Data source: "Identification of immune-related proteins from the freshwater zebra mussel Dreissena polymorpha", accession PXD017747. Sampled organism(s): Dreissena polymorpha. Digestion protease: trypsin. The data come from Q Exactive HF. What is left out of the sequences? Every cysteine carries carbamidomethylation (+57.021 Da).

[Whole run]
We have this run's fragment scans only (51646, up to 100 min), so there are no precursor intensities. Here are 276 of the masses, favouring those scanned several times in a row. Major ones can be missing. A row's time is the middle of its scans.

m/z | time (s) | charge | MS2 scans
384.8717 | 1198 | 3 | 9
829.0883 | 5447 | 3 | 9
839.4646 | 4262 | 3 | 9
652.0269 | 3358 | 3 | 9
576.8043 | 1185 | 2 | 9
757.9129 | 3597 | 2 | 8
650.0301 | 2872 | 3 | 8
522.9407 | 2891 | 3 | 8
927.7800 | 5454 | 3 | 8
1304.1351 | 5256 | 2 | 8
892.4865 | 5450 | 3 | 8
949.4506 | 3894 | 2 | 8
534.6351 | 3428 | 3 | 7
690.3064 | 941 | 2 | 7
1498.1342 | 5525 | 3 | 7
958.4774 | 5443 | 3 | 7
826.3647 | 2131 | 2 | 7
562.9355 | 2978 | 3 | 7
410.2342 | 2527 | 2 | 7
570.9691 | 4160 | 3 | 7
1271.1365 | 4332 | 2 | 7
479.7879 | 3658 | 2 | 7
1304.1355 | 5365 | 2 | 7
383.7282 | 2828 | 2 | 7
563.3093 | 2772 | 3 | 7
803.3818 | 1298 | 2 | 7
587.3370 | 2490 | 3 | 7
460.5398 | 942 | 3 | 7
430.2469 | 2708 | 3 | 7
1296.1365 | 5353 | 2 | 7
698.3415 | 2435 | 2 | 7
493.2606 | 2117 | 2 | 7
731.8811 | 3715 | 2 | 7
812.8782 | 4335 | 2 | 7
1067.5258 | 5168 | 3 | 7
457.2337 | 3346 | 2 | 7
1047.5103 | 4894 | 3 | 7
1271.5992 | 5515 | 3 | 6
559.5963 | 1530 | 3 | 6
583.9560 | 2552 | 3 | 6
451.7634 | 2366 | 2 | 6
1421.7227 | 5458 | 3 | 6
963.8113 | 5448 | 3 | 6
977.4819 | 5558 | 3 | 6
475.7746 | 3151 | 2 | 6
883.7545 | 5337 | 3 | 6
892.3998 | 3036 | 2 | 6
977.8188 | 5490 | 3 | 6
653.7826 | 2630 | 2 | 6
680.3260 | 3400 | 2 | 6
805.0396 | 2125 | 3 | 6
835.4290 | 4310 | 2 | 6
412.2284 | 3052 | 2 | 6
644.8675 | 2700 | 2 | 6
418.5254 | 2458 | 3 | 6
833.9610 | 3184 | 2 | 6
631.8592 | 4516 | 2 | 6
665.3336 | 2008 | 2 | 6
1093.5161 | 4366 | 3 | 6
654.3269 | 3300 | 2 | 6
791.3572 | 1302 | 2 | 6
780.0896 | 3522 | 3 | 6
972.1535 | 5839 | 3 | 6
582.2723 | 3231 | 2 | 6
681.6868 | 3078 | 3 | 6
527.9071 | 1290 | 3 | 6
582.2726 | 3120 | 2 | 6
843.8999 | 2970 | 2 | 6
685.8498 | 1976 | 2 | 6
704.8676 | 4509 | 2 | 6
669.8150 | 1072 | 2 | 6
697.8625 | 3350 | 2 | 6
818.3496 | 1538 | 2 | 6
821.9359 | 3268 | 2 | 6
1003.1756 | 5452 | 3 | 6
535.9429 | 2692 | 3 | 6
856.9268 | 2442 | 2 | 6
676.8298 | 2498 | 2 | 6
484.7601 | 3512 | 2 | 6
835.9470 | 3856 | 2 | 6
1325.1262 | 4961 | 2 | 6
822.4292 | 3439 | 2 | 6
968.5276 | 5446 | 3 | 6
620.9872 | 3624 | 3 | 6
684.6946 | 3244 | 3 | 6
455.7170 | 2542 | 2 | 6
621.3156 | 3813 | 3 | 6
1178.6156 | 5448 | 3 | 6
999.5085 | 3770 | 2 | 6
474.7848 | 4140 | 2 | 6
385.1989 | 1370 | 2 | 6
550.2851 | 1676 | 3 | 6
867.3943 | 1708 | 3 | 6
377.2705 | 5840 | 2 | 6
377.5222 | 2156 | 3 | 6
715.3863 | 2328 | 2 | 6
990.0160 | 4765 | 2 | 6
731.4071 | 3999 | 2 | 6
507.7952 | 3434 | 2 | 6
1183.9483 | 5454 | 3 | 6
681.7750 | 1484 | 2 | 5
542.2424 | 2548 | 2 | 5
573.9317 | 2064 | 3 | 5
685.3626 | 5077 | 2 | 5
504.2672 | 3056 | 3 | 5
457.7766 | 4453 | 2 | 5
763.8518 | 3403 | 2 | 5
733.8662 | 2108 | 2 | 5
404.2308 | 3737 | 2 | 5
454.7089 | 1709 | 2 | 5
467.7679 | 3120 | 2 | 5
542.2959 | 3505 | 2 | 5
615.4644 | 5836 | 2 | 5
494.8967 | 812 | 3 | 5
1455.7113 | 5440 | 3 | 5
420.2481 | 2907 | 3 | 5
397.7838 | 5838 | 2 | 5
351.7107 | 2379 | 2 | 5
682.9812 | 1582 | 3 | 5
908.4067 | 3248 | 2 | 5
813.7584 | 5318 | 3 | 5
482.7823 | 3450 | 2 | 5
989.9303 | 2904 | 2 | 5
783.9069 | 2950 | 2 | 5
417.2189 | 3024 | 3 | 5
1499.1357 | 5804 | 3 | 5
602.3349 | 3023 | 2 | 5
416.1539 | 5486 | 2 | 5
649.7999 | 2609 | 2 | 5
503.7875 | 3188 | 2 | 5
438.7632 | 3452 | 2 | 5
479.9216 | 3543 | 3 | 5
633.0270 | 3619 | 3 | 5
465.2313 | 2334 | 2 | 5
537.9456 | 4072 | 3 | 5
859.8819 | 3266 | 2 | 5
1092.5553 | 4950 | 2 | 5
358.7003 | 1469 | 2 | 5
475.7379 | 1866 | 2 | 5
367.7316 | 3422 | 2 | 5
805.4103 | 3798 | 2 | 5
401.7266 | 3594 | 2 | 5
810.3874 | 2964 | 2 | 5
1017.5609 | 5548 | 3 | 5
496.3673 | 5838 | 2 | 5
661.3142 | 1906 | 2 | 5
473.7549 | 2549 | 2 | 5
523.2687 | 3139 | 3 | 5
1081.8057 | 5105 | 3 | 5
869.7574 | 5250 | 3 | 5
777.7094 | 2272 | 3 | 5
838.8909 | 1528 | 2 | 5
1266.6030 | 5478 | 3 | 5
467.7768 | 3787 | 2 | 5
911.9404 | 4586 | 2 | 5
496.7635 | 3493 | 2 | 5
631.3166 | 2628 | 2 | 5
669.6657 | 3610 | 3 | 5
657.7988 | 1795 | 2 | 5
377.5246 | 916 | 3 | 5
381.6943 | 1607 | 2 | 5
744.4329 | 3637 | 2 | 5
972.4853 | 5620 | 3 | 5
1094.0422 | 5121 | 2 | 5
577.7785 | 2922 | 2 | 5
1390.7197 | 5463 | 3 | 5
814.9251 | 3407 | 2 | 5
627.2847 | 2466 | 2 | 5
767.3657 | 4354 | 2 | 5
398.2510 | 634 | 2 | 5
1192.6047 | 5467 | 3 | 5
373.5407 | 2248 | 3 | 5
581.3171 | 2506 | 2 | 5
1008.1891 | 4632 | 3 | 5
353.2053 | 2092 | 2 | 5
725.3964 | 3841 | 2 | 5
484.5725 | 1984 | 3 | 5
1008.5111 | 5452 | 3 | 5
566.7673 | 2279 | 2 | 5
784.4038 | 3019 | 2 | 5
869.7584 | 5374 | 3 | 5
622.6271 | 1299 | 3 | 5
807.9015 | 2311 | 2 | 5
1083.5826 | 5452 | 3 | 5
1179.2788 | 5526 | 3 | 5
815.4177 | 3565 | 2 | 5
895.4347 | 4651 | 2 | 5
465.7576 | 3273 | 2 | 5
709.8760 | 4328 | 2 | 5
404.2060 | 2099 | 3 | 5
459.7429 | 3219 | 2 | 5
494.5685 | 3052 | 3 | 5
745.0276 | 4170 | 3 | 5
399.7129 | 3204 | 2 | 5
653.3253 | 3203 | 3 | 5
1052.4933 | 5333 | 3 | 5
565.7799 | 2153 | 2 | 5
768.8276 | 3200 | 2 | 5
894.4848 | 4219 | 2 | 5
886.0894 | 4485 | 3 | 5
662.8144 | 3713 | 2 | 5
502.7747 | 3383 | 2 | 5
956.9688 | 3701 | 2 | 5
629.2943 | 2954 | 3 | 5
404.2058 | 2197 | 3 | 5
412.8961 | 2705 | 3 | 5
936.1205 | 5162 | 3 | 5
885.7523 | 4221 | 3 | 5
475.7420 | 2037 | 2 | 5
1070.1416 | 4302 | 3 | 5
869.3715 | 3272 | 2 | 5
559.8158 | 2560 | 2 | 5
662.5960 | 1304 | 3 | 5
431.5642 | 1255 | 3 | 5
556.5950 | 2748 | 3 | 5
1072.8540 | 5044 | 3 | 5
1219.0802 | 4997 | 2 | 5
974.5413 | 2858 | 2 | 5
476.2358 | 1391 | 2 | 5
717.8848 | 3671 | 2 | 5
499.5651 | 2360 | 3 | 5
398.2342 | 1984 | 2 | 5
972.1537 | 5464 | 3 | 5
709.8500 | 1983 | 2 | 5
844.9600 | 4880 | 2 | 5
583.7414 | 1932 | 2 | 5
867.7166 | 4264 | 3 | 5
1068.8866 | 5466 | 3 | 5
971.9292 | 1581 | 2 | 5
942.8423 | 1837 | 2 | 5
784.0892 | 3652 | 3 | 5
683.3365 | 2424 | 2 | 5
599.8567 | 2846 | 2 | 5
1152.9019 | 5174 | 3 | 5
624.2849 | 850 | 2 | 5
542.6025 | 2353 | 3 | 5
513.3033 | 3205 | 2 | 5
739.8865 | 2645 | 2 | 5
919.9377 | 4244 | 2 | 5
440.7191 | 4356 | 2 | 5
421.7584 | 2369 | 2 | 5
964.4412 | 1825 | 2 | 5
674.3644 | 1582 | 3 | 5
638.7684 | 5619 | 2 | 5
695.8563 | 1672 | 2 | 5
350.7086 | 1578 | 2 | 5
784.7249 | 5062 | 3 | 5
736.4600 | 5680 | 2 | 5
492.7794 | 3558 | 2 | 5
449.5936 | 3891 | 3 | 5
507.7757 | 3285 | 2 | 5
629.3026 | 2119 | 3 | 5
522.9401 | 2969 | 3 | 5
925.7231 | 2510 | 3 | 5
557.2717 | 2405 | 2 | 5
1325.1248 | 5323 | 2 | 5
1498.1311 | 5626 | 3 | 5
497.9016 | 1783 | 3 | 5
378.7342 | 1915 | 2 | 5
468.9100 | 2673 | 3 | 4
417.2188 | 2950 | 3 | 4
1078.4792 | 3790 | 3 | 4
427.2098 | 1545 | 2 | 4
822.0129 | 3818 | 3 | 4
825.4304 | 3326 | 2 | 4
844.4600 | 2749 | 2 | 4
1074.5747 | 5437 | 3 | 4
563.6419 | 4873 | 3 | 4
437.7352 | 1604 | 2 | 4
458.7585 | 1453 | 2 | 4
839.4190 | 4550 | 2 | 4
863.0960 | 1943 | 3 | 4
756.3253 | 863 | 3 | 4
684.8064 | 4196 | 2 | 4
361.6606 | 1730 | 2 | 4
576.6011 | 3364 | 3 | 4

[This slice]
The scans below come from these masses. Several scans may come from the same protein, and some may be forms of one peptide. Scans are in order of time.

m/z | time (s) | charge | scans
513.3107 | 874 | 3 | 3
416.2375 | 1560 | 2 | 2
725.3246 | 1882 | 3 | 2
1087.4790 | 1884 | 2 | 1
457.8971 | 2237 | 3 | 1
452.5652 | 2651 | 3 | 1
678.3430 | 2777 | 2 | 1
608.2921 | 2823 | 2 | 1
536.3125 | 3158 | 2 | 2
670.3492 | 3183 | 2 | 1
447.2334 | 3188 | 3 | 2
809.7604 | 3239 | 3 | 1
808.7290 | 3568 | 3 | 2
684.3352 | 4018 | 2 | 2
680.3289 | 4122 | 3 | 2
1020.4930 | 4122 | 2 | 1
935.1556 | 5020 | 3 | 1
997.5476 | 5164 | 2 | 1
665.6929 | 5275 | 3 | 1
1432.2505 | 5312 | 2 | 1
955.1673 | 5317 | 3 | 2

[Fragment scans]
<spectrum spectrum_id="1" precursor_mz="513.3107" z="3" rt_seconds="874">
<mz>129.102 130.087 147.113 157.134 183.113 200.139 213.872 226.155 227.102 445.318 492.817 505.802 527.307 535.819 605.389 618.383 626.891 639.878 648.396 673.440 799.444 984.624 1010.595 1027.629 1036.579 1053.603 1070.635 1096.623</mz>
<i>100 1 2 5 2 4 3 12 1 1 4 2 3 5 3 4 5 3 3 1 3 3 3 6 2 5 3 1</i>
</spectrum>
Fragment matches: no ion series assigned
Peptide call: unknown

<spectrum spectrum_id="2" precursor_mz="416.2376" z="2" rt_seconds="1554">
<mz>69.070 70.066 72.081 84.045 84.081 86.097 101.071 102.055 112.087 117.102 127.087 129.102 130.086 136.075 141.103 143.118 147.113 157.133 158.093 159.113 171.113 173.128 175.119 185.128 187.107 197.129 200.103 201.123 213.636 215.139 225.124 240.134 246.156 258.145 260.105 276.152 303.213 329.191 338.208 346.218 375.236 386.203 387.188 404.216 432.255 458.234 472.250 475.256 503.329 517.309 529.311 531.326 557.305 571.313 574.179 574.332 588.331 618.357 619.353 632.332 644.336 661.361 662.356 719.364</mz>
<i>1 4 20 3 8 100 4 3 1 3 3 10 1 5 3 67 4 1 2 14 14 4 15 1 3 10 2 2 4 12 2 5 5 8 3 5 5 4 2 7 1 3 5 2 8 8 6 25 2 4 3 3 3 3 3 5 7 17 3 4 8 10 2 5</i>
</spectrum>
Fragment matches: L/I immonium = 86.097 | a2 = 143.118 | y3 = 475.256 | V immonium = 72.081 | y1 = 175.119 | internal-SV-CO = 159.113 | b2 = 171.113 | y5 = 661.361 | y5-NH3 = 644.336 | b3 = 258.145 | y3-NH3 = 458.234 | y2 = 346.218 | b3-H2O = 240.134 | y4 = 574.332 | y2-NH3 = 329.191 | internal-LS-CO = 173.128 | E-H2O immonium = 84.045 | E immonium = 102.055 | internal-SV = 187.107 | y4-NH3 = 557.305 | y1-NH3 = 158.093 | internal-LS = 201.123 | R-NH3 immonium = 112.087
Peptide call: GLSVEK[Carbamyl]R (strong)

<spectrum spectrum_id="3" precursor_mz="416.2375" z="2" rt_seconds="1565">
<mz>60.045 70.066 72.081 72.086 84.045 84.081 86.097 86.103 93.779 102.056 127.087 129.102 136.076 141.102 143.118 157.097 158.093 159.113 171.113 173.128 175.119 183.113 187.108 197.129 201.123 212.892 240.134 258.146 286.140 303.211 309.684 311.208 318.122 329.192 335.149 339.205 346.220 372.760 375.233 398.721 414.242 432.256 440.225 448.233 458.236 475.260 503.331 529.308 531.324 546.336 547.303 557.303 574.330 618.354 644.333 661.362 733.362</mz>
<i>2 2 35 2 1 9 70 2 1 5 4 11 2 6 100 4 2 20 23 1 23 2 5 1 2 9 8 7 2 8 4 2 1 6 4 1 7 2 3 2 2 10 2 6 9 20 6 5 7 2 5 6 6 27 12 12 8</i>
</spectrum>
The same precursor as scan 2 and at about the same time. Recurring here: that scan's b2, b3, y1, y2, y3, y4 and y5.
Fragment matches: a2 = 143.118 | L/I immonium = 86.097 | V immonium = 72.081 | b2 = 171.113 | y1 = 175.119 | y3 = 475.260 | internal-SV-CO = 159.113 | y5 = 661.362 | y5-NH3 = 644.333 | y3-NH3 = 458.236 | b3-H2O = 240.134 | y2 = 346.220 | b3 = 258.146 | y4 = 574.330 | y2-NH3 = 329.192 | y4-NH3 = 557.303 | E immonium = 102.056 | internal-SV = 187.108 | S immonium = 60.045 | y1-NH3 = 158.093 | internal-LS = 201.123 | internal-LS-H2O = 183.113 | internal-LS-CO = 173.128 | b4-H2O = 339.205 | E-H2O immonium = 84.045
Peptide call: GLSVEK[Carbamyl]R (strong)

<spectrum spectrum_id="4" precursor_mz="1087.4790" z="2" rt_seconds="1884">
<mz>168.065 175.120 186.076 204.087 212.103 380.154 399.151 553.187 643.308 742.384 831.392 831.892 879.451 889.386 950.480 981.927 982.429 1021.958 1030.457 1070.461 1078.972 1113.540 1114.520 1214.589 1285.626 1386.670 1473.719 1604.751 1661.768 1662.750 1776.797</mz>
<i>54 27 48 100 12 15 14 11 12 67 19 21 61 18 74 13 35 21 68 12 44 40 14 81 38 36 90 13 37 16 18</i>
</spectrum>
Fragment matches: y13 = 1473.719 | y10 = 1214.589 | y8 = 950.480 | y19 2+ = 1030.457 | y6 = 742.384 | y7 = 879.451 | p-NH3 2+ = 1078.972 | y9 = 1113.540 | y11 = 1285.626 | y15 = 1661.768 | y12 = 1386.670 | y1 = 175.120 | y15 2+ M+1 = 831.892 | y19-NH3 2+ = 1021.958 | y15 2+ = 831.392 | y16 = 1776.797 | b4-H2O = 380.154 | internal-PGED = 399.151 | y14 = 1604.751 | y18 2+ = 981.927 | b2 = 212.103 | y11 2+ = 643.308 | b6-NH3 = 553.187
Peptide call: NPGEDGMSTATYAHSETHIR (very strong)

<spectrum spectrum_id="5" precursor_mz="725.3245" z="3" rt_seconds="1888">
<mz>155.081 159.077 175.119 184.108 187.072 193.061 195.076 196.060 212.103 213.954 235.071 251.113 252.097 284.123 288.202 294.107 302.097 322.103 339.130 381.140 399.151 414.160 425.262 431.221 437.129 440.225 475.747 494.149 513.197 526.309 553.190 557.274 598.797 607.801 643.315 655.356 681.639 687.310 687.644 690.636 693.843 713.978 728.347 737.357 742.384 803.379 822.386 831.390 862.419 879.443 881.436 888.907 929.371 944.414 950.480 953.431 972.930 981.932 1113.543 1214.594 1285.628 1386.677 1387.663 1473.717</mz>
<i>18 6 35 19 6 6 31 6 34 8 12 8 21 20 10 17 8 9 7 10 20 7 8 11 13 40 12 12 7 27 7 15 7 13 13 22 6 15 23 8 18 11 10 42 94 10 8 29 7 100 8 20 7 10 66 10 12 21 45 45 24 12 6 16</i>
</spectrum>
Same neutral mass as scan 4, at another charge and at about the same time. Recurring here: scan 4's y9, y10, y11, y11 2+, y12, y13, y15 2+ and y18 2+.
Fragment matches: y7 = 879.443 | y6 = 742.384 | y8 = 950.480 | y9 = 1113.543 | y10 = 1214.594 | y13 2+ = 737.357 | y7 2+ = 440.225 | y1 = 175.119 | b2 = 212.103 | b2-NH3 = 195.076 | y15 2+ = 831.390 | y4 = 526.309 | y11 = 1285.628 | y19 3+ M+1 = 687.644 | y5 = 655.356 | b3-NH3 = 252.097 | y18 2+ = 981.932 | internal-PGE = 284.123 | internal-PGED = 399.151 | y16 2+ = 888.907 | a2 = 184.108 | y12 2+ = 693.843 | internal-PG = 155.081 | y13 = 1473.717 | y9 2+ = 557.274 | y19 3+ = 687.310 | y10 2+ = 607.801 | y11 2+ = 643.315 | y8 2+ = 475.747 | y18-H2O 2+ = 972.930 | y12 = 1386.677 | y7-H2O 2+ = 431.221 | y13-H2O 2+ = 728.347 | y2 = 288.202 | b4-NH3 = 381.140 | y17 2+ = 953.431 | y17-H2O 2+ = 944.414 | y3 = 425.262 | y15-H2O 2+ = 822.386 | internal-GED = 302.097 | b3-H2O = 251.113 | b5 = 513.197 | y10-H2O 2+ = 598.797 | y7-NH3 = 862.419 | b6-NH3 = 553.190 | internal-GE-CO = 159.077 | internal-GE = 187.072
Peptide call: NPGEDGMSTATYAHSETHIR (very strong)

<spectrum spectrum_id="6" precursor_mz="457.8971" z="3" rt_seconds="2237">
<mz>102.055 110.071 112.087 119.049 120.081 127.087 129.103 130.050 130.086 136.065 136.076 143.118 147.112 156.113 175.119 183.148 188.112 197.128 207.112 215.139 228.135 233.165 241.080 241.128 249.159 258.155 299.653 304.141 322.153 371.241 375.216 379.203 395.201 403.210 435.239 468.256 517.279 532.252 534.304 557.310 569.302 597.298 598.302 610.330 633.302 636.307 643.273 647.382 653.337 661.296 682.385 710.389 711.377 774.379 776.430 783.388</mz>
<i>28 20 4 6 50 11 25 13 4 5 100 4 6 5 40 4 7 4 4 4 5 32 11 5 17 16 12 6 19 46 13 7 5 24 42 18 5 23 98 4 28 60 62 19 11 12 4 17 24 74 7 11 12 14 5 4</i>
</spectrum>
Fragment matches: Y immonium = 136.076 | y4-CH4SO = 534.304 | b5 = 661.296 | y4 = 598.302 | b5-CH4SO = 597.298 | y3-CH4SO = 371.241 | y3 = 435.239 | y1 = 175.119 | E immonium = 102.055 | b3 = 403.210 | b4 = 532.252 | y2 = 322.153 | b4-CH4SO = 468.256 | y5-CH4SO = 647.382 | y2-CH4SO = 258.155 | b6 = 774.379 | a3 = 375.216 | y5 = 711.377 | y4 2+ = 299.653 | a5 = 633.302 | b2 = 304.141 | y6-CH4SO = 776.430 | R-NH3 immonium = 112.087
Peptide call: RM[Oxidation]VEEIYLM[Oxidation]R (very strong)

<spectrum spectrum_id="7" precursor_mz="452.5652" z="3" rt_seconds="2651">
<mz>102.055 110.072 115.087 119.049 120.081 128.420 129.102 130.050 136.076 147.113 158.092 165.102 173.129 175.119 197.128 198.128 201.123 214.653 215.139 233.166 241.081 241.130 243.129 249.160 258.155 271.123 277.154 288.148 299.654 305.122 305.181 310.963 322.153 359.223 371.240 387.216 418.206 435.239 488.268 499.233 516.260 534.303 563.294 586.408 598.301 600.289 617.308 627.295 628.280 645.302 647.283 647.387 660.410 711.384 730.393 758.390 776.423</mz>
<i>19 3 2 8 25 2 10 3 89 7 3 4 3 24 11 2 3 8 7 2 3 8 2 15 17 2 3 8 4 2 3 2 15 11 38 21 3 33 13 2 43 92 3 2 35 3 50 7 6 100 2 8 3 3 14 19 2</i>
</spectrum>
Compared with scan 6, this peptide measures about 16.00 Da lighter. Recurring here: that scan's y1, y2, y3, y4, y4 2+ and y5. Shifted by that mass: that scan's b2 to 288.148, b3 to 387.216, b4 to 516.260, b5 to 645.302, b6 to 758.390.
Fragment matches: b5 = 645.302 | y4-CH4SO = 534.303 | Y immonium = 136.076 | a5 = 617.308 | b4 = 516.260 | y3-CH4SO = 371.240 | y4 = 598.301 | y3 = 435.239 | y1 = 175.119 | b3 = 387.216 | b6 = 758.390 | E immonium = 102.055 | y2-CH4SO = 258.155 | internal-IY-CO = 249.160 | y2 = 322.153 | a6 = 730.393 | a3 = 359.223 | y5-CH4SO = 647.387 | b2 = 288.148 | b5-H2O = 627.295 | b5-NH3 = 628.280 | y4 2+ = 299.654 | y5 = 711.384 | y1-NH3 = 158.092 | internal-IY = 277.154 | y9 2+ = 600.289 | b4-NH3 = 499.233 | b2-NH3 = 271.123
Peptide call: RMVEEIYLM[Oxidation]R (very strong)

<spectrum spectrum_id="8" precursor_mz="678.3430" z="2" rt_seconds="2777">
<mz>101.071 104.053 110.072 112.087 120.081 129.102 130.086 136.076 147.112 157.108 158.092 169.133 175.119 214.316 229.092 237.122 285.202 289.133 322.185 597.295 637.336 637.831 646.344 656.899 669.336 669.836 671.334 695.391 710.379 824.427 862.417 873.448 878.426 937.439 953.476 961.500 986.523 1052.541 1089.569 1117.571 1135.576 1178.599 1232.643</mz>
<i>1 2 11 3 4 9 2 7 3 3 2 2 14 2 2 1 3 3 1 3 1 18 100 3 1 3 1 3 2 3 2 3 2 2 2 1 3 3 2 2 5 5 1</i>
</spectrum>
Fragment matches: p-CH4SO 2+ = 646.344 | y1 = 175.119 | Y immonium = 136.076 | y9-CH4SO = 1135.576 | y2-NH3 = 289.133 | y1-H2O = 157.108 | R-NH3 immonium = 112.087 | y6 = 824.427 | b7-CH4SO = 873.448 | y8 = 1052.541 | p-NH3 2+ = 669.836 | b8-CH4SO = 986.523 | y5 = 695.391 | b5-CH4SO = 597.295 | y1-NH3 = 158.092 | b9-CH4SO = 1117.571 | b7 = 937.439 | M immonium = 104.053 | b6-CH4SO = 710.379 | y7 = 953.476 | p-H2O 2+ = 669.336
Peptide call: RM[Oxidation]VEEIYLMR (very strong)

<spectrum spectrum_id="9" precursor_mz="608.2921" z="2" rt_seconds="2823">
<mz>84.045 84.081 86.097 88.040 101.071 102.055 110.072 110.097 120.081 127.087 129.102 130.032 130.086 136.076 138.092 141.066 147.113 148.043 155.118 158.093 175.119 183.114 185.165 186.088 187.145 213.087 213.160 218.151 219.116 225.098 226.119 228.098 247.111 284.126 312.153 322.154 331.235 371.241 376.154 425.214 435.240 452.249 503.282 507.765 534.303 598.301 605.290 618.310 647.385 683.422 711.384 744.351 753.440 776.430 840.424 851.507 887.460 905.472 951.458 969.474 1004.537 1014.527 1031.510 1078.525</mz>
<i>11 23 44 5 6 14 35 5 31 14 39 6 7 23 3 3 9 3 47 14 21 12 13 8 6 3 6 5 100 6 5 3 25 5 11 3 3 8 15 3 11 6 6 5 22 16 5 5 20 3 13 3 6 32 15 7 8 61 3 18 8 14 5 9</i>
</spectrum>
Against scan 7, this peptide measures about 140.10 Da lighter. Shared peaks include that scan's y1, y2, y3, y4 and y5. Shifted by that mass: scan 7's b3 to 247.111 (b2 here), b4 to 376.154 (b3 here).
Fragment matches: a2 = 219.116 | y7-CH4SO = 905.472 | L/I immonium = 86.097 | y6-CH4SO = 776.430 | b2 = 247.111 | Y immonium = 136.076 | y4-CH4SO = 534.303 | y1 = 175.119 | y5-CH4SO = 647.385 | y7 = 969.474 | y4 = 598.301 | b3 = 376.154 | y6 = 840.424 | y1-NH3 = 158.093 | E immonium = 102.055 | y5 = 711.384 | b2-CH4SO = 183.114 | E-H2O immonium = 84.045 | b3-CH4SO = 312.153 | y3 = 435.240 | y3-CH4SO = 371.241 | y8-CH4SO = 1004.537 | y2 = 322.154 | y7-H2O = 951.458
Peptide call: M[Oxidation]VEEIYLM[Oxidation]R (very strong)

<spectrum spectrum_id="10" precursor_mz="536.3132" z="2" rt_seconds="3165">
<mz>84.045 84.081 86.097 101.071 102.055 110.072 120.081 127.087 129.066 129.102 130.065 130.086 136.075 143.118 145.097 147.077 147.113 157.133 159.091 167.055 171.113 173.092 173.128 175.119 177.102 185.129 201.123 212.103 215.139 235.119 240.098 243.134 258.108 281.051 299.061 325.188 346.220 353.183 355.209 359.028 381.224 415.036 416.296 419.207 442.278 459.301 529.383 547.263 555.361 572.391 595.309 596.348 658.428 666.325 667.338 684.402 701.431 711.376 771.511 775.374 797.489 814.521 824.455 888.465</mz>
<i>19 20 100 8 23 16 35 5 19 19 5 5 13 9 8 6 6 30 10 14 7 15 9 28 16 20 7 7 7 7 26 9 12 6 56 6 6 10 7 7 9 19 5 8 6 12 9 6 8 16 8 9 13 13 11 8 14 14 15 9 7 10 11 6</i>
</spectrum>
Fragment matches: L/I immonium = 86.097 | y1 = 175.119 | b2-H2O = 240.098 | a1 = 102.055 | E-H2O immonium = 84.045 | y4 = 572.391 | y5 = 701.431 | b2 = 258.108 | y3 = 459.301 | b3-H2O = 353.183 | y6 = 814.521 | Q immonium = 101.071 | b5-H2O = 595.309 | y4-NH3 = 555.361 | y5-NH3 = 684.402 | y6-NH3 = 797.489 | y3-NH3 = 442.278 | y2 = 346.220
Peptide call: EQLELLK[Carbamyl]R (strong)

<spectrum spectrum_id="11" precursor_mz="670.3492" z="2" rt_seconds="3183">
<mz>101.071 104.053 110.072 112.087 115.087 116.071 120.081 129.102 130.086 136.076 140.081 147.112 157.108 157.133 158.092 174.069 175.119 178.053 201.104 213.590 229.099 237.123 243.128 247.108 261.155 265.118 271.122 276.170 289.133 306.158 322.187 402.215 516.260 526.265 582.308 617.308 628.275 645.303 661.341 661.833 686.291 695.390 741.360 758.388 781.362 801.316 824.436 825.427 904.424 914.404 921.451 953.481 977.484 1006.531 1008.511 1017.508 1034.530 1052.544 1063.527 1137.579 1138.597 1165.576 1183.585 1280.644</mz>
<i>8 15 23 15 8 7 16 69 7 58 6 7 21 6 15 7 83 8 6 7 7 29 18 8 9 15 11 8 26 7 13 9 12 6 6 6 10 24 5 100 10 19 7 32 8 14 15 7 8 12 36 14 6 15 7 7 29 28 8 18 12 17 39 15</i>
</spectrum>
Relative to scan 8, the neutral mass is about 15.99 Da lighter. The peaks in common include scan 8's y1, y5, y6, y7 and y8. Shifted by that mass: scan 8's b7 to 921.451.
Fragment matches: p-NH3 2+ = 661.833 | y1 = 175.119 | Y immonium = 136.076 | y9 = 1183.585 | b7 = 921.451 | b6 = 758.388 | b8 = 1034.530 | y8 = 1052.544 | y2-NH3 = 289.133 | b5 = 645.303 | y1-H2O = 157.108 | y5 = 695.390 | a9 = 1137.579 | b9 = 1165.576 | y6 = 824.436 | M immonium = 104.053 | y1-NH3 = 158.092 | R-NH3 immonium = 112.087 | y7 = 953.481 | b4 = 516.260 | b2-NH3 = 271.122 | b5-NH3 = 628.275 | y3-NH3 = 402.215 | b7-NH3 = 904.424 | y2 = 306.158 | b8-NH3 = 1017.508 | b6-NH3 = 741.360 | y4 = 582.308 | a5 = 617.308 | p-H2O 2+ = 661.341
Peptide call: RMVEEIYLMR (very strong)

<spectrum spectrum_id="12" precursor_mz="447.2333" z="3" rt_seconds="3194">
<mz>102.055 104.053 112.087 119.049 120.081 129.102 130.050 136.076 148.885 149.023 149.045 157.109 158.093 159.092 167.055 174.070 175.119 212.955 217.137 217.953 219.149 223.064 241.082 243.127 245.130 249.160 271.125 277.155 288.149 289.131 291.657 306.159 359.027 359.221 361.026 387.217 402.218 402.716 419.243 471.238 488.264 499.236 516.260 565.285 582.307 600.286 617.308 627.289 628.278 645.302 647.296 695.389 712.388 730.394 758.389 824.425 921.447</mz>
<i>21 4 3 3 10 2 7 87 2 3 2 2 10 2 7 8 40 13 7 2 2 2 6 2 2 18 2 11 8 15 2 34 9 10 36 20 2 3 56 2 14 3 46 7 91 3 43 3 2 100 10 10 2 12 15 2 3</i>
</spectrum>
The same neutral mass as scan 11, in a different charge state and at about the same time. The peaks in common include that scan's b5, b6, b7, y1, y2, y4, y5 and y6.
Fragment matches: b5 = 645.302 | y4 = 582.307 | Y immonium = 136.076 | y3 = 419.243 | b4 = 516.260 | a5 = 617.308 | y1 = 175.119 | y2 = 306.159 | E immonium = 102.055 | b3 = 387.217 | internal-IY-CO = 249.160 | b6 = 758.389 | y2-NH3 = 289.131 | a4 = 488.264 | a6 = 730.394 | internal-IY = 277.155 | y5 = 695.389 | a3 = 359.221 | y1-NH3 = 158.093 | b2 = 288.149 | internal-LM-CO = 217.137 | y4-NH3 = 565.285 | M immonium = 104.053 | b4-NH3 = 499.236 | R-NH3 immonium = 112.087 | b7 = 921.447 | b5-H2O = 627.289 | y1-H2O = 157.109 | y4 2+ = 291.657 | internal-LM = 245.130 | y3-NH3 = 402.218 | b2-NH3 = 271.125 | y6 = 824.425 | b5-NH3 = 628.278
Peptide call: RMVEEIYLMR (very strong)

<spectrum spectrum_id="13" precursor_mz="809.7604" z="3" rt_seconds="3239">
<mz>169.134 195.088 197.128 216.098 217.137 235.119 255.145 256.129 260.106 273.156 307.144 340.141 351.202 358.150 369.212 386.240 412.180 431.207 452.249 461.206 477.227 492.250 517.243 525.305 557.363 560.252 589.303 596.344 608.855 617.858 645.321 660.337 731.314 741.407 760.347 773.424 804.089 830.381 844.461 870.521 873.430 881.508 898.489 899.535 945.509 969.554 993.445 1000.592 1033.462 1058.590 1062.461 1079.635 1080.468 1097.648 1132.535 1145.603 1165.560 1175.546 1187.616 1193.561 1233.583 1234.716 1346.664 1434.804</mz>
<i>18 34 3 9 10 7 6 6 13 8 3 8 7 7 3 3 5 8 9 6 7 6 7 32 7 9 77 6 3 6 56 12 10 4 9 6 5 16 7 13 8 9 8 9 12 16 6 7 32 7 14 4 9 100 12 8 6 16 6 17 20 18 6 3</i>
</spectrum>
Fragment matches: y9 = 1097.648 | b2 = 195.088 | y10 = 1234.716 | b11 = 1193.561 | b11-H2O = 1175.546 | b8 = 830.381 | b10-H2O = 1062.461 | b7 = 731.314 | b5 = 560.252 | y7 = 899.535 | b10 = 1080.468 | b3-H2O = 340.141 | y20 2+ = 1145.603 | y8 = 1000.592 | b3 = 358.150 | a11 = 1165.560 | b9 = 993.445 | y10 2+ = 617.858 | p-NH3 3+ = 804.089 | internal-PTSLWR = 741.407 | y9-H2O = 1079.635 | y10-H2O 2+ = 608.855 | y12 = 1434.804
Peptide call: HGYTTNGVYSIHPTSLWRPLK (very strong)

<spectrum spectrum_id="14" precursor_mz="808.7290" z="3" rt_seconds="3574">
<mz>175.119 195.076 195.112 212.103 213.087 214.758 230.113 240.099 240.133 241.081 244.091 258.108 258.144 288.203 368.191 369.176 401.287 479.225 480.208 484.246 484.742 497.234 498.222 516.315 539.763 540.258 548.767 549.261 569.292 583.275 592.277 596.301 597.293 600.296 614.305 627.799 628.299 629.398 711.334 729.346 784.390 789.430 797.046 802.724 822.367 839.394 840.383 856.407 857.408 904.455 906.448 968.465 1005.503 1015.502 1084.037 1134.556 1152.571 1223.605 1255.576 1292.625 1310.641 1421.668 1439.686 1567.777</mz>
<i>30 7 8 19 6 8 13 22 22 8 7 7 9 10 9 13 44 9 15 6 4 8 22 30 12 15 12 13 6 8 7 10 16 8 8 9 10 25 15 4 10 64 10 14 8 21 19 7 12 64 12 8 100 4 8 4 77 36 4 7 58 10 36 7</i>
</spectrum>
Fragment matches: y8 = 1005.503 | y9 = 1152.571 | y6 = 789.430 | y7 = 904.455 | y11 = 1310.641 | y3 = 401.287 | y10 = 1223.605 | y12 = 1439.686 | y4 = 516.315 | y1 = 175.119 | y5 = 629.398 | internal-EK-H2O = 240.133 | b4-NH3 = 498.222 | b2-H2O = 240.099 | b7-H2O = 839.394 | b5-NH3 = 597.293 | b6-NH3 = 711.334 | p-H2O 3+ = 802.724 | b9-NH3 2+ = 549.261 | b3-NH3 = 369.176 | a2 = 230.113 | b7 = 857.408 | b9-H2O 2+ = 548.767 | b5-H2O = 596.301 | y12-H2O = 1421.668 | y2 = 288.203 | b11-NH3 2+ = 628.299 | y13 2+ = 784.390 | internal-EK = 258.144 | b11-H2O 2+ = 627.799 | b3-H2O = 368.191 | b4-H2O = 497.234 | y18 2+ = 1084.037 | b8-NH3 = 968.465 | b2-NH3 = 241.081 | b10-H2O 2+ = 592.277 | internal-NE = 244.091 | b2 = 258.108 | y11-H2O = 1292.625 | y13 = 1567.777 | b8-H2O 2+ = 484.246 | y9-H2O = 1134.556 | b11-NH3 = 1255.576 | b8-NH3 2+ = 484.742
Peptide call: QEKEVNEKESAFTDCLDLLR (very strong)

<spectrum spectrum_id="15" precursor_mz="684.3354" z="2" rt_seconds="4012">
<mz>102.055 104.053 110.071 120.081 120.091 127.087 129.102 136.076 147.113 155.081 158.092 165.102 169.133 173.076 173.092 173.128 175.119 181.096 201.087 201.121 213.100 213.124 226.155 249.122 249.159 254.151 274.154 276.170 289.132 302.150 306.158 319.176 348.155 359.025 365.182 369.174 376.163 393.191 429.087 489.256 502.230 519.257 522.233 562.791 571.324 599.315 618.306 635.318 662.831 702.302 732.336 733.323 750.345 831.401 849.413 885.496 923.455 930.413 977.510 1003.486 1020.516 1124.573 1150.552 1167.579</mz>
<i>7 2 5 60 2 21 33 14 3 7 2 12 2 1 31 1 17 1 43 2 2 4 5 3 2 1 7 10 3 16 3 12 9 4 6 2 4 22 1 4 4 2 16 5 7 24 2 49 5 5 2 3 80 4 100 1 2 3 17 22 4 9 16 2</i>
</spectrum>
Fragment matches: y7 = 849.413 | y6 = 750.345 | F immonium = 120.081 | y5 = 635.318 | b2 = 201.087 | a2 = 173.092 | y3 = 393.191 | y8-NH3 = 1003.486 | y1 = 175.119 | y9-NH3 = 1150.552 | y4 = 522.233 | internal-FK[Carbamyl] = 319.176 | b3 = 348.155 | E immonium = 102.055 | b4-NH3 = 502.230 | y8 = 1020.516 | y3-NH3 = 376.163 | y7-H2O = 831.401 | y2 = 306.158 | y6-NH3 = 733.323 | y2-NH3 = 289.132 | y1-NH3 = 158.092 | b4 = 519.257 | M immonium = 104.053 | y6-H2O = 732.336 | y9 = 1167.579
Peptide call: AEFK[Carbamyl]VDLESMR (strong)

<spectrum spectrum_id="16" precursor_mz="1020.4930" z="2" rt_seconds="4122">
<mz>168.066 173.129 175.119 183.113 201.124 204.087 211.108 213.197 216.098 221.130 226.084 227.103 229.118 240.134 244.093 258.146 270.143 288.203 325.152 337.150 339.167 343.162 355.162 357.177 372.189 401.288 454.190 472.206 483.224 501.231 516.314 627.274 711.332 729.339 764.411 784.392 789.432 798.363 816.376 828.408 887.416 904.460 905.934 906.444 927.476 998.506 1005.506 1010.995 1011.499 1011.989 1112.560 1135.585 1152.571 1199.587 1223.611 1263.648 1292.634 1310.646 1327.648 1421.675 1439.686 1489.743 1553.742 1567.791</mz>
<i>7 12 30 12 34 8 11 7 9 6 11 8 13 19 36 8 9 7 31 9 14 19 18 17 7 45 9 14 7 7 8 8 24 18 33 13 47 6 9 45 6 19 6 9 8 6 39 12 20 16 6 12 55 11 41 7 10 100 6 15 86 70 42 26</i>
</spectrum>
Fragment matches: y11 = 1310.646 | y12 = 1439.686 | y9 = 1152.571 | y6 = 789.432 | y3 = 401.288 | y10 = 1223.611 | y8 = 1005.506 | internal-NE = 244.093 | a2 = 201.124 | b3-H2O = 325.152 | y1 = 175.119 | y13 = 1567.791 | b6-H2O = 711.332 | p-H2O 2+ M+1 = 1011.499 | b3 = 343.162 | y7 = 904.460 | internal-EK-H2O = 240.134 | b6 = 729.339 | y12-H2O = 1421.675 | b4 = 472.206 | b2 = 229.118 | y13 2+ = 784.392 | p-H2O 2+ = 1010.995 | b2-H2O = 211.108 | internal-NE-H2O = 226.084 | y11-H2O = 1292.634 | internal-NE-CO = 216.098 | b7 = 816.376 | y15 2+ M+1 = 906.444 | b4-H2O = 454.190 | y4 = 516.314 | internal-EK = 258.146 | internal-NEK = 372.189 | internal-NEKE = 501.231 | y2 = 288.203 | b8 = 887.416 | b7-H2O = 798.363 | y15 2+ = 905.934
Peptide call: EVNEKESAFTDCLDLLR as its M+1 isotope (very strong)

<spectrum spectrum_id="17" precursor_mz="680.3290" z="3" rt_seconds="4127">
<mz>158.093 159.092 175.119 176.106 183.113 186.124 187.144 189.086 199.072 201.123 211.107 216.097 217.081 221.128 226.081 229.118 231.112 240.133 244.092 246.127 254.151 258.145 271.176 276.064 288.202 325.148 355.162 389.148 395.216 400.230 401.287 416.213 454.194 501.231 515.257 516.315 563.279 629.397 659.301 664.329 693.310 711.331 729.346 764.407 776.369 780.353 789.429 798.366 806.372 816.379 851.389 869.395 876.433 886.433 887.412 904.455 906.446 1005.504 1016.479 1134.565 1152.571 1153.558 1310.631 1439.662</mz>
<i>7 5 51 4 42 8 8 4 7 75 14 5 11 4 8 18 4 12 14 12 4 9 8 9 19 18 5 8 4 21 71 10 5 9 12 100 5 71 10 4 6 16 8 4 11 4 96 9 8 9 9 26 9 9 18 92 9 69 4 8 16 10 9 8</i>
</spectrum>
Against scan 14, the neutral mass is about 385.20 Da lighter. Shared peaks include that scan's y4, y5, y6, y7, y8, y9, y11 and y12.
Fragment matches: y4 = 516.315 | y6 = 789.429 | y7 = 904.455 | a2 = 201.123 | y3 = 401.287 | y5 = 629.397 | y8 = 1005.504 | y1 = 175.119 | b8-H2O = 869.395 | y2 = 288.202 | b2 = 229.118 | b8 = 887.412 | b3-H2O = 325.148 | y9 = 1152.571 | b6-H2O = 711.331 | internal-NE = 244.092 | b2-H2O = 211.107 | internal-EK-H2O = 240.133 | internal-ES = 217.081 | internal-KESA = 416.213 | b7-H2O = 798.366 | y11 = 1310.631 | y7-H2O = 886.433 | b7 = 816.379 | internal-NEKE = 501.231 | internal-DC = 276.064 | internal-EK = 258.145 | internal-DCL = 389.148 | y12 = 1439.662 | b6 = 729.346 | y9-H2O = 1134.565 | internal-NE-H2O = 226.081 | y2-NH3 = 271.176 | y1-NH3 = 158.093 | internal-ES-H2O = 199.072 | b4-H2O = 454.194 | internal-NE-CO = 216.097 | b9-H2O = 1016.479 | internal-ES-CO = 189.086 | y6 2+ = 395.216
Peptide call: EVNEKESAFTDCLDLLR (very strong)

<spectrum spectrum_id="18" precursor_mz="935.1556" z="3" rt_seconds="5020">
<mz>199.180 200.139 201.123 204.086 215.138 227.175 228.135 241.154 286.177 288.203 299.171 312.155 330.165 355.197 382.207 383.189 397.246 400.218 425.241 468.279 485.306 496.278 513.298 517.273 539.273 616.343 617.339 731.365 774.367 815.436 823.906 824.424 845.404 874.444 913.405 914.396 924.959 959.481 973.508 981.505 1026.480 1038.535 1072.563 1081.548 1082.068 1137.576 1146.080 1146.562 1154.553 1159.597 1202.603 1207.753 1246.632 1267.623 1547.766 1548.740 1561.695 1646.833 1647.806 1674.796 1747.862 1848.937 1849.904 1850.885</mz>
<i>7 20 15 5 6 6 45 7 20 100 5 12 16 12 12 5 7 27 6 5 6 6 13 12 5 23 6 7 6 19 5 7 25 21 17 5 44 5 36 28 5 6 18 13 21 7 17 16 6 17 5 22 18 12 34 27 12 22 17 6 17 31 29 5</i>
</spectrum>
Fragment matches: y2 = 288.203 | internal-LN = 228.135 | y17 2+ = 924.959 | y8 = 973.508 | y14 = 1547.766 | y17 = 1848.937 | y18 2+ = 981.505 | b4 = 400.218 | y7 = 845.404 | y5 = 616.343 | y15 = 1646.833 | y16 2+ = 874.444 | b3 = 286.177 | internal-LN-CO = 200.139 | y11 = 1246.632 | y9 = 1072.563 | y21 2+ = 1146.080 | y10 = 1159.597 | y16 = 1747.862 | internal-IES = 330.165 | internal-SL = 201.123 | b5 = 513.298 | y20 2+ = 1081.548 | internal-IES-H2O = 312.155 | y4 = 517.273 | b4-H2O = 382.207 | internal-LI-CO = 199.180 | y21-NH3 2+ = 1137.576 | y6 = 731.365 | b5-NH3 = 496.278 | a5 = 485.306 | internal-LI = 227.175 | y14 2+ = 774.367 | internal-IT = 215.138 | b4-NH3 = 383.189 | y22 2+ = 1202.603 | internal-ALN = 299.171 | y15 2+ = 823.906
Peptide call: TALNIESLITTVN[Ammonia-loss]GFSSVKNDVNDIR (moderate)

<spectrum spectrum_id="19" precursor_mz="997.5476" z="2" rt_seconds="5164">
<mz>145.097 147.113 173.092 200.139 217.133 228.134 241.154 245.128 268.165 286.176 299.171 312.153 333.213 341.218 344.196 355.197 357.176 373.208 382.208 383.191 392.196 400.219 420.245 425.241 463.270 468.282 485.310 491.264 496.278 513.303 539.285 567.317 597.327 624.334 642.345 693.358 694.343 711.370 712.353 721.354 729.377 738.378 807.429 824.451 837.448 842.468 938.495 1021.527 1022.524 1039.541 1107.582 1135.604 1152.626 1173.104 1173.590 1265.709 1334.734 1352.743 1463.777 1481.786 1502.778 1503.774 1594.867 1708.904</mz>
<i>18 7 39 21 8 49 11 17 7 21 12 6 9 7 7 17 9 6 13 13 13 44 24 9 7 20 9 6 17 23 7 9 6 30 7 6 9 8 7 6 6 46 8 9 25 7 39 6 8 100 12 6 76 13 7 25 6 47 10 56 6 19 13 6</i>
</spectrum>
Fragment matches: y10 = 1039.541 | y11 = 1152.626 | y14 = 1481.786 | internal-LN = 228.134 | y13 = 1352.743 | y7 = 738.378 | b4 = 400.219 | y9 = 938.495 | b2 = 173.092 | y6 = 624.334 | y8 = 837.448 | y12 = 1265.709 | y4 = 420.245 | b5 = 513.303 | internal-LN-CO = 200.139 | b3 = 286.176 | a2 = 145.097 | b5-NH3 = 496.278 | b4-H2O = 382.208 | y15 = 1594.867 | b4-NH3 = 383.191 | internal-ALN = 299.171 | y14-H2O = 1463.777 | y5 = 567.317 | a5 = 485.310 | b8-H2O = 824.451 | internal-NIE = 357.176 | y3 = 333.213 | b7-H2O = 711.370 | y10-NH3 = 1022.524 | b7-NH3 = 712.353 | internal-LNI = 341.218 | b8 = 842.468 | b3-H2O = 268.165 | y1 = 147.113 | b6 = 642.345 | y7-NH3 = 721.354 | y16 = 1708.904 | y10-H2O = 1021.527 | b7 = 729.377 | y11-NH3 = 1135.604 | y13-H2O = 1334.734
Peptide call: TALNIESLITTVNGFSSVK (very strong)

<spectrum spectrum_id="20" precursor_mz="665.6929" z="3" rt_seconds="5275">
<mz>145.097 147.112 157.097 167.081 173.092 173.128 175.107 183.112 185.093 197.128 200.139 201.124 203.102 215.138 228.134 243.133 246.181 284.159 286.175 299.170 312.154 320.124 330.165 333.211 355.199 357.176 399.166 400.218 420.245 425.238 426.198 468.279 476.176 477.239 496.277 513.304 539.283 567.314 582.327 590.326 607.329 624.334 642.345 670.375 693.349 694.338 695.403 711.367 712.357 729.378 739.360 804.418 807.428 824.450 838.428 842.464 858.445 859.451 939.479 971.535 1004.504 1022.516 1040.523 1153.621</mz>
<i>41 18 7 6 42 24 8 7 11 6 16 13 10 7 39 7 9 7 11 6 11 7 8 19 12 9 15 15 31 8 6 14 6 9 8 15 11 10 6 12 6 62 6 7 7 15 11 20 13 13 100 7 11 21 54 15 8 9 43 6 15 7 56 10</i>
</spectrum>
Compared with scan 19, the neutral mass is about 0.98 Da heavier. Recurring here: scan 19's b6, b7, b8, y1, y3, y4, y5 and y6. Moved by the same mass: that scan's y7 to 739.360, y8 to 838.428, y9 to 939.479, y10 to 1040.523, y11 to 1153.621.
Fragment matches: y7 = 739.360 | y6 = 624.334 | y10 = 1040.523 | y8 = 838.428 | y9 = 939.479 | b2 = 173.092 | a2 = 145.097 | internal-LN = 228.134 | y4 = 420.245 | internal-SL-CO = 173.128 | b8-H2O = 824.450 | b7-H2O = 711.367 | y3 = 333.211 | y1 = 147.112 | internal-LN-CO = 200.139 | b5 = 513.304 | b8 = 842.464 | b4 = 400.218 | b7 = 729.378 | b7-NH3 = 712.357 | internal-SL = 201.124 | b3 = 286.175 | internal-IES-H2O = 312.154 | internal-TT-H2O = 185.093 | y11 = 1153.621 | y5 = 567.314 | internal-TT = 203.102 | y2 = 246.181 | internal-NIE = 357.176 | internal-TT-CO = 175.107 | b5-NH3 = 496.277 | internal-IES = 330.165 | y10-H2O = 1022.516 | internal-IT = 215.138 | y5 2+ = 284.159 | internal-SL-H2O = 183.112 | internal-IE = 243.133 | internal-N[Deamidated]GF = 320.124 | b6 = 642.345 | internal-IT-H2O = 197.128 | internal-ALN = 299.170
Peptide call: TALNIESLITTVN[Deamidated]GFSSVK (very strong)

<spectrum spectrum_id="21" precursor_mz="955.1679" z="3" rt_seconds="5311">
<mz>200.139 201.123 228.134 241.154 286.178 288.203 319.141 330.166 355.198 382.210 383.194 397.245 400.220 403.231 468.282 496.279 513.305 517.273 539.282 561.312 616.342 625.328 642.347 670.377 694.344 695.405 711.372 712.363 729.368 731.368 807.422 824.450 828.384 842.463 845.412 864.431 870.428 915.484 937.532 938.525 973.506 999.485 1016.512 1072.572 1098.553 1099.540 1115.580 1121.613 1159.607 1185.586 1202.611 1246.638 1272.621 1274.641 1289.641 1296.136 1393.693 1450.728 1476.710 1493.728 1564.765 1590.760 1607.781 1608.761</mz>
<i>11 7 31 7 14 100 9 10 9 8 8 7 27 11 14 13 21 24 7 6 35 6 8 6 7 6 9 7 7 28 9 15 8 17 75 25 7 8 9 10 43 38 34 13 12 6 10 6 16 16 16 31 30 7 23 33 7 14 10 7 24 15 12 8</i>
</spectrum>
Fragment matches: no ion series assigned
Peptide call: no reliable match

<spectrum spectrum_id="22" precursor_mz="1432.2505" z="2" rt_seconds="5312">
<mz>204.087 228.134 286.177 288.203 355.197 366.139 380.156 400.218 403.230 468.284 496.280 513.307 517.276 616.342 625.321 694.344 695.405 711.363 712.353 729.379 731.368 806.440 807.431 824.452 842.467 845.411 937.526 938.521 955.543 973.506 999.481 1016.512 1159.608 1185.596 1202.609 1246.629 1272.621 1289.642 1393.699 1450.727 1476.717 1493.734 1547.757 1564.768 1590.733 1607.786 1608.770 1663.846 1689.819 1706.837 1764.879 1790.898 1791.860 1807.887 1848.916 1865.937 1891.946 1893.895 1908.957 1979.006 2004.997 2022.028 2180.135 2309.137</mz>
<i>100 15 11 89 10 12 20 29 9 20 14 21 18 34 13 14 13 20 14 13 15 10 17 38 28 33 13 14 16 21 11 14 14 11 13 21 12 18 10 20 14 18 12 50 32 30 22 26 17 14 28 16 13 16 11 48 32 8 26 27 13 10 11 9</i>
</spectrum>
Fragment matches: no ion series assigned
Peptide call: not identified

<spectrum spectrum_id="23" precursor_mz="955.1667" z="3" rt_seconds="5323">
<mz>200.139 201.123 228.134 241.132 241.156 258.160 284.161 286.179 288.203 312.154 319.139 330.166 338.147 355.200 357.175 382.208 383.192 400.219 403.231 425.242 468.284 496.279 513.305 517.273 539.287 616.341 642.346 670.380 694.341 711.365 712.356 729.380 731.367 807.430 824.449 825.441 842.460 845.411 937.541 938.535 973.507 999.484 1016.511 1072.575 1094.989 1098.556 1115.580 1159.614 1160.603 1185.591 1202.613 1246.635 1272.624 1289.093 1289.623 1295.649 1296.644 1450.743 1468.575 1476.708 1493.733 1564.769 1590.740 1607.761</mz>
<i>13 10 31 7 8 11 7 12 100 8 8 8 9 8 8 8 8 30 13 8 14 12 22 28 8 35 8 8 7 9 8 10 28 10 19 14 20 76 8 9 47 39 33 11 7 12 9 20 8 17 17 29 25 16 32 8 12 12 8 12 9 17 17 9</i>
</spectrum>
Fragment matches: no ion series assigned
Peptide call: no peptide assigned

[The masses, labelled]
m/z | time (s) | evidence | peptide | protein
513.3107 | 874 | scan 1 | no label | -
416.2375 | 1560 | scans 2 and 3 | GLSVEK[Carbamyl]R | Fibrinogen C-terminal domain-containing protein (A0A9D4RXT6)
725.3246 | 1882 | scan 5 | NPGEDGMSTATYAHSETHIR | Fibrinogen C-terminal domain-containing protein (A0A9D4RXT6)
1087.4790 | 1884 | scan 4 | NPGEDGMSTATYAHSETHIR | Fibrinogen C-terminal domain-containing protein (A0A9D4RXT6)
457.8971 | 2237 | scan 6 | RM[Oxidation]VEEIYLM[Oxidation]R | Fibrinogen C-terminal domain-containing protein (A0A9D4RXT6)
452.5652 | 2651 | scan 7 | RMVEEIYLM[Oxidation]R | Fibrinogen C-terminal domain-containing protein (A0A9D4RXT6)
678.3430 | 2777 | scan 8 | RM[Oxidation]VEEIYLMR | Fibrinogen C-terminal domain-containing protein (A0A9D4RXT6)
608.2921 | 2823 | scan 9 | M[Oxidation]VEEIYLM[Oxidation]R | Fibrinogen C-terminal domain-containing protein (A0A9D4RXT6)
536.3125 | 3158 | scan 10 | EQLELLK[Carbamyl]R | Fibrinogen C-terminal domain-containing protein (A0A9D4RXT6)
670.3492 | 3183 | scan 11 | RMVEEIYLMR | Fibrinogen C-terminal domain-containing protein (A0A9D4RXT6)
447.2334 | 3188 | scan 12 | RMVEEIYLMR | Fibrinogen C-terminal domain-containing protein (A0A9D4RXT6)
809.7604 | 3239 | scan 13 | HGYTTNGVYSIHPTSLWRPLK | Fibrinogen C-terminal domain-containing protein (A0A9D4RXT6)
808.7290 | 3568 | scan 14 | QEKEVNEKESAFTDCLDLLR | Fibrinogen C-terminal domain-containing protein (A0A9D4RXT6)
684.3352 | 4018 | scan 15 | AEFK[Carbamyl]VDLESMR | Fibrinogen C-terminal domain-containing protein (A0A9D4RXT6)
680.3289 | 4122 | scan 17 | EVNEKESAFTDCLDLLR | Fibrinogen C-terminal domain-containing protein (A0A9D4RXT6)
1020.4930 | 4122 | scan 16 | EVNEKESAFTDCLDLLR as its M+1 isotope | Fibrinogen C-terminal domain-containing protein (A0A9D4RXT6)
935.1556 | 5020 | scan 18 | TALNIESLITTVN[Ammonia-loss]GFSSVKNDVNDIR (uncertain) | Fibrinogen C-terminal domain-containing protein (A0A9D4RXT6), if the peptide is right
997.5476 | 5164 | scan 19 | TALNIESLITTVNGFSSVK | Fibrinogen C-terminal domain-containing protein (A0A9D4RXT6)
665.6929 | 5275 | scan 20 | TALNIESLITTVN[Deamidated]GFSSVK | Fibrinogen C-terminal domain-containing protein (A0A9D4RXT6)
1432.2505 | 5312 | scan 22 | no label | -
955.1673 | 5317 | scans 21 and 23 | no label | -

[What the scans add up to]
- Scans 2, 3, 4, 5, 6, 7, 8, 9, 10, 11, 12, 13, 14, 15, 16, 17, 19 and 20: 10 peptides of Fibrinogen C-terminal domain-containing protein (DPMN_008971, A0A9D4RXT6). These scans cover residues 4-24, 39-73, 103-121 and 135-175 of its 354 residues. Scan 18 may belong here too.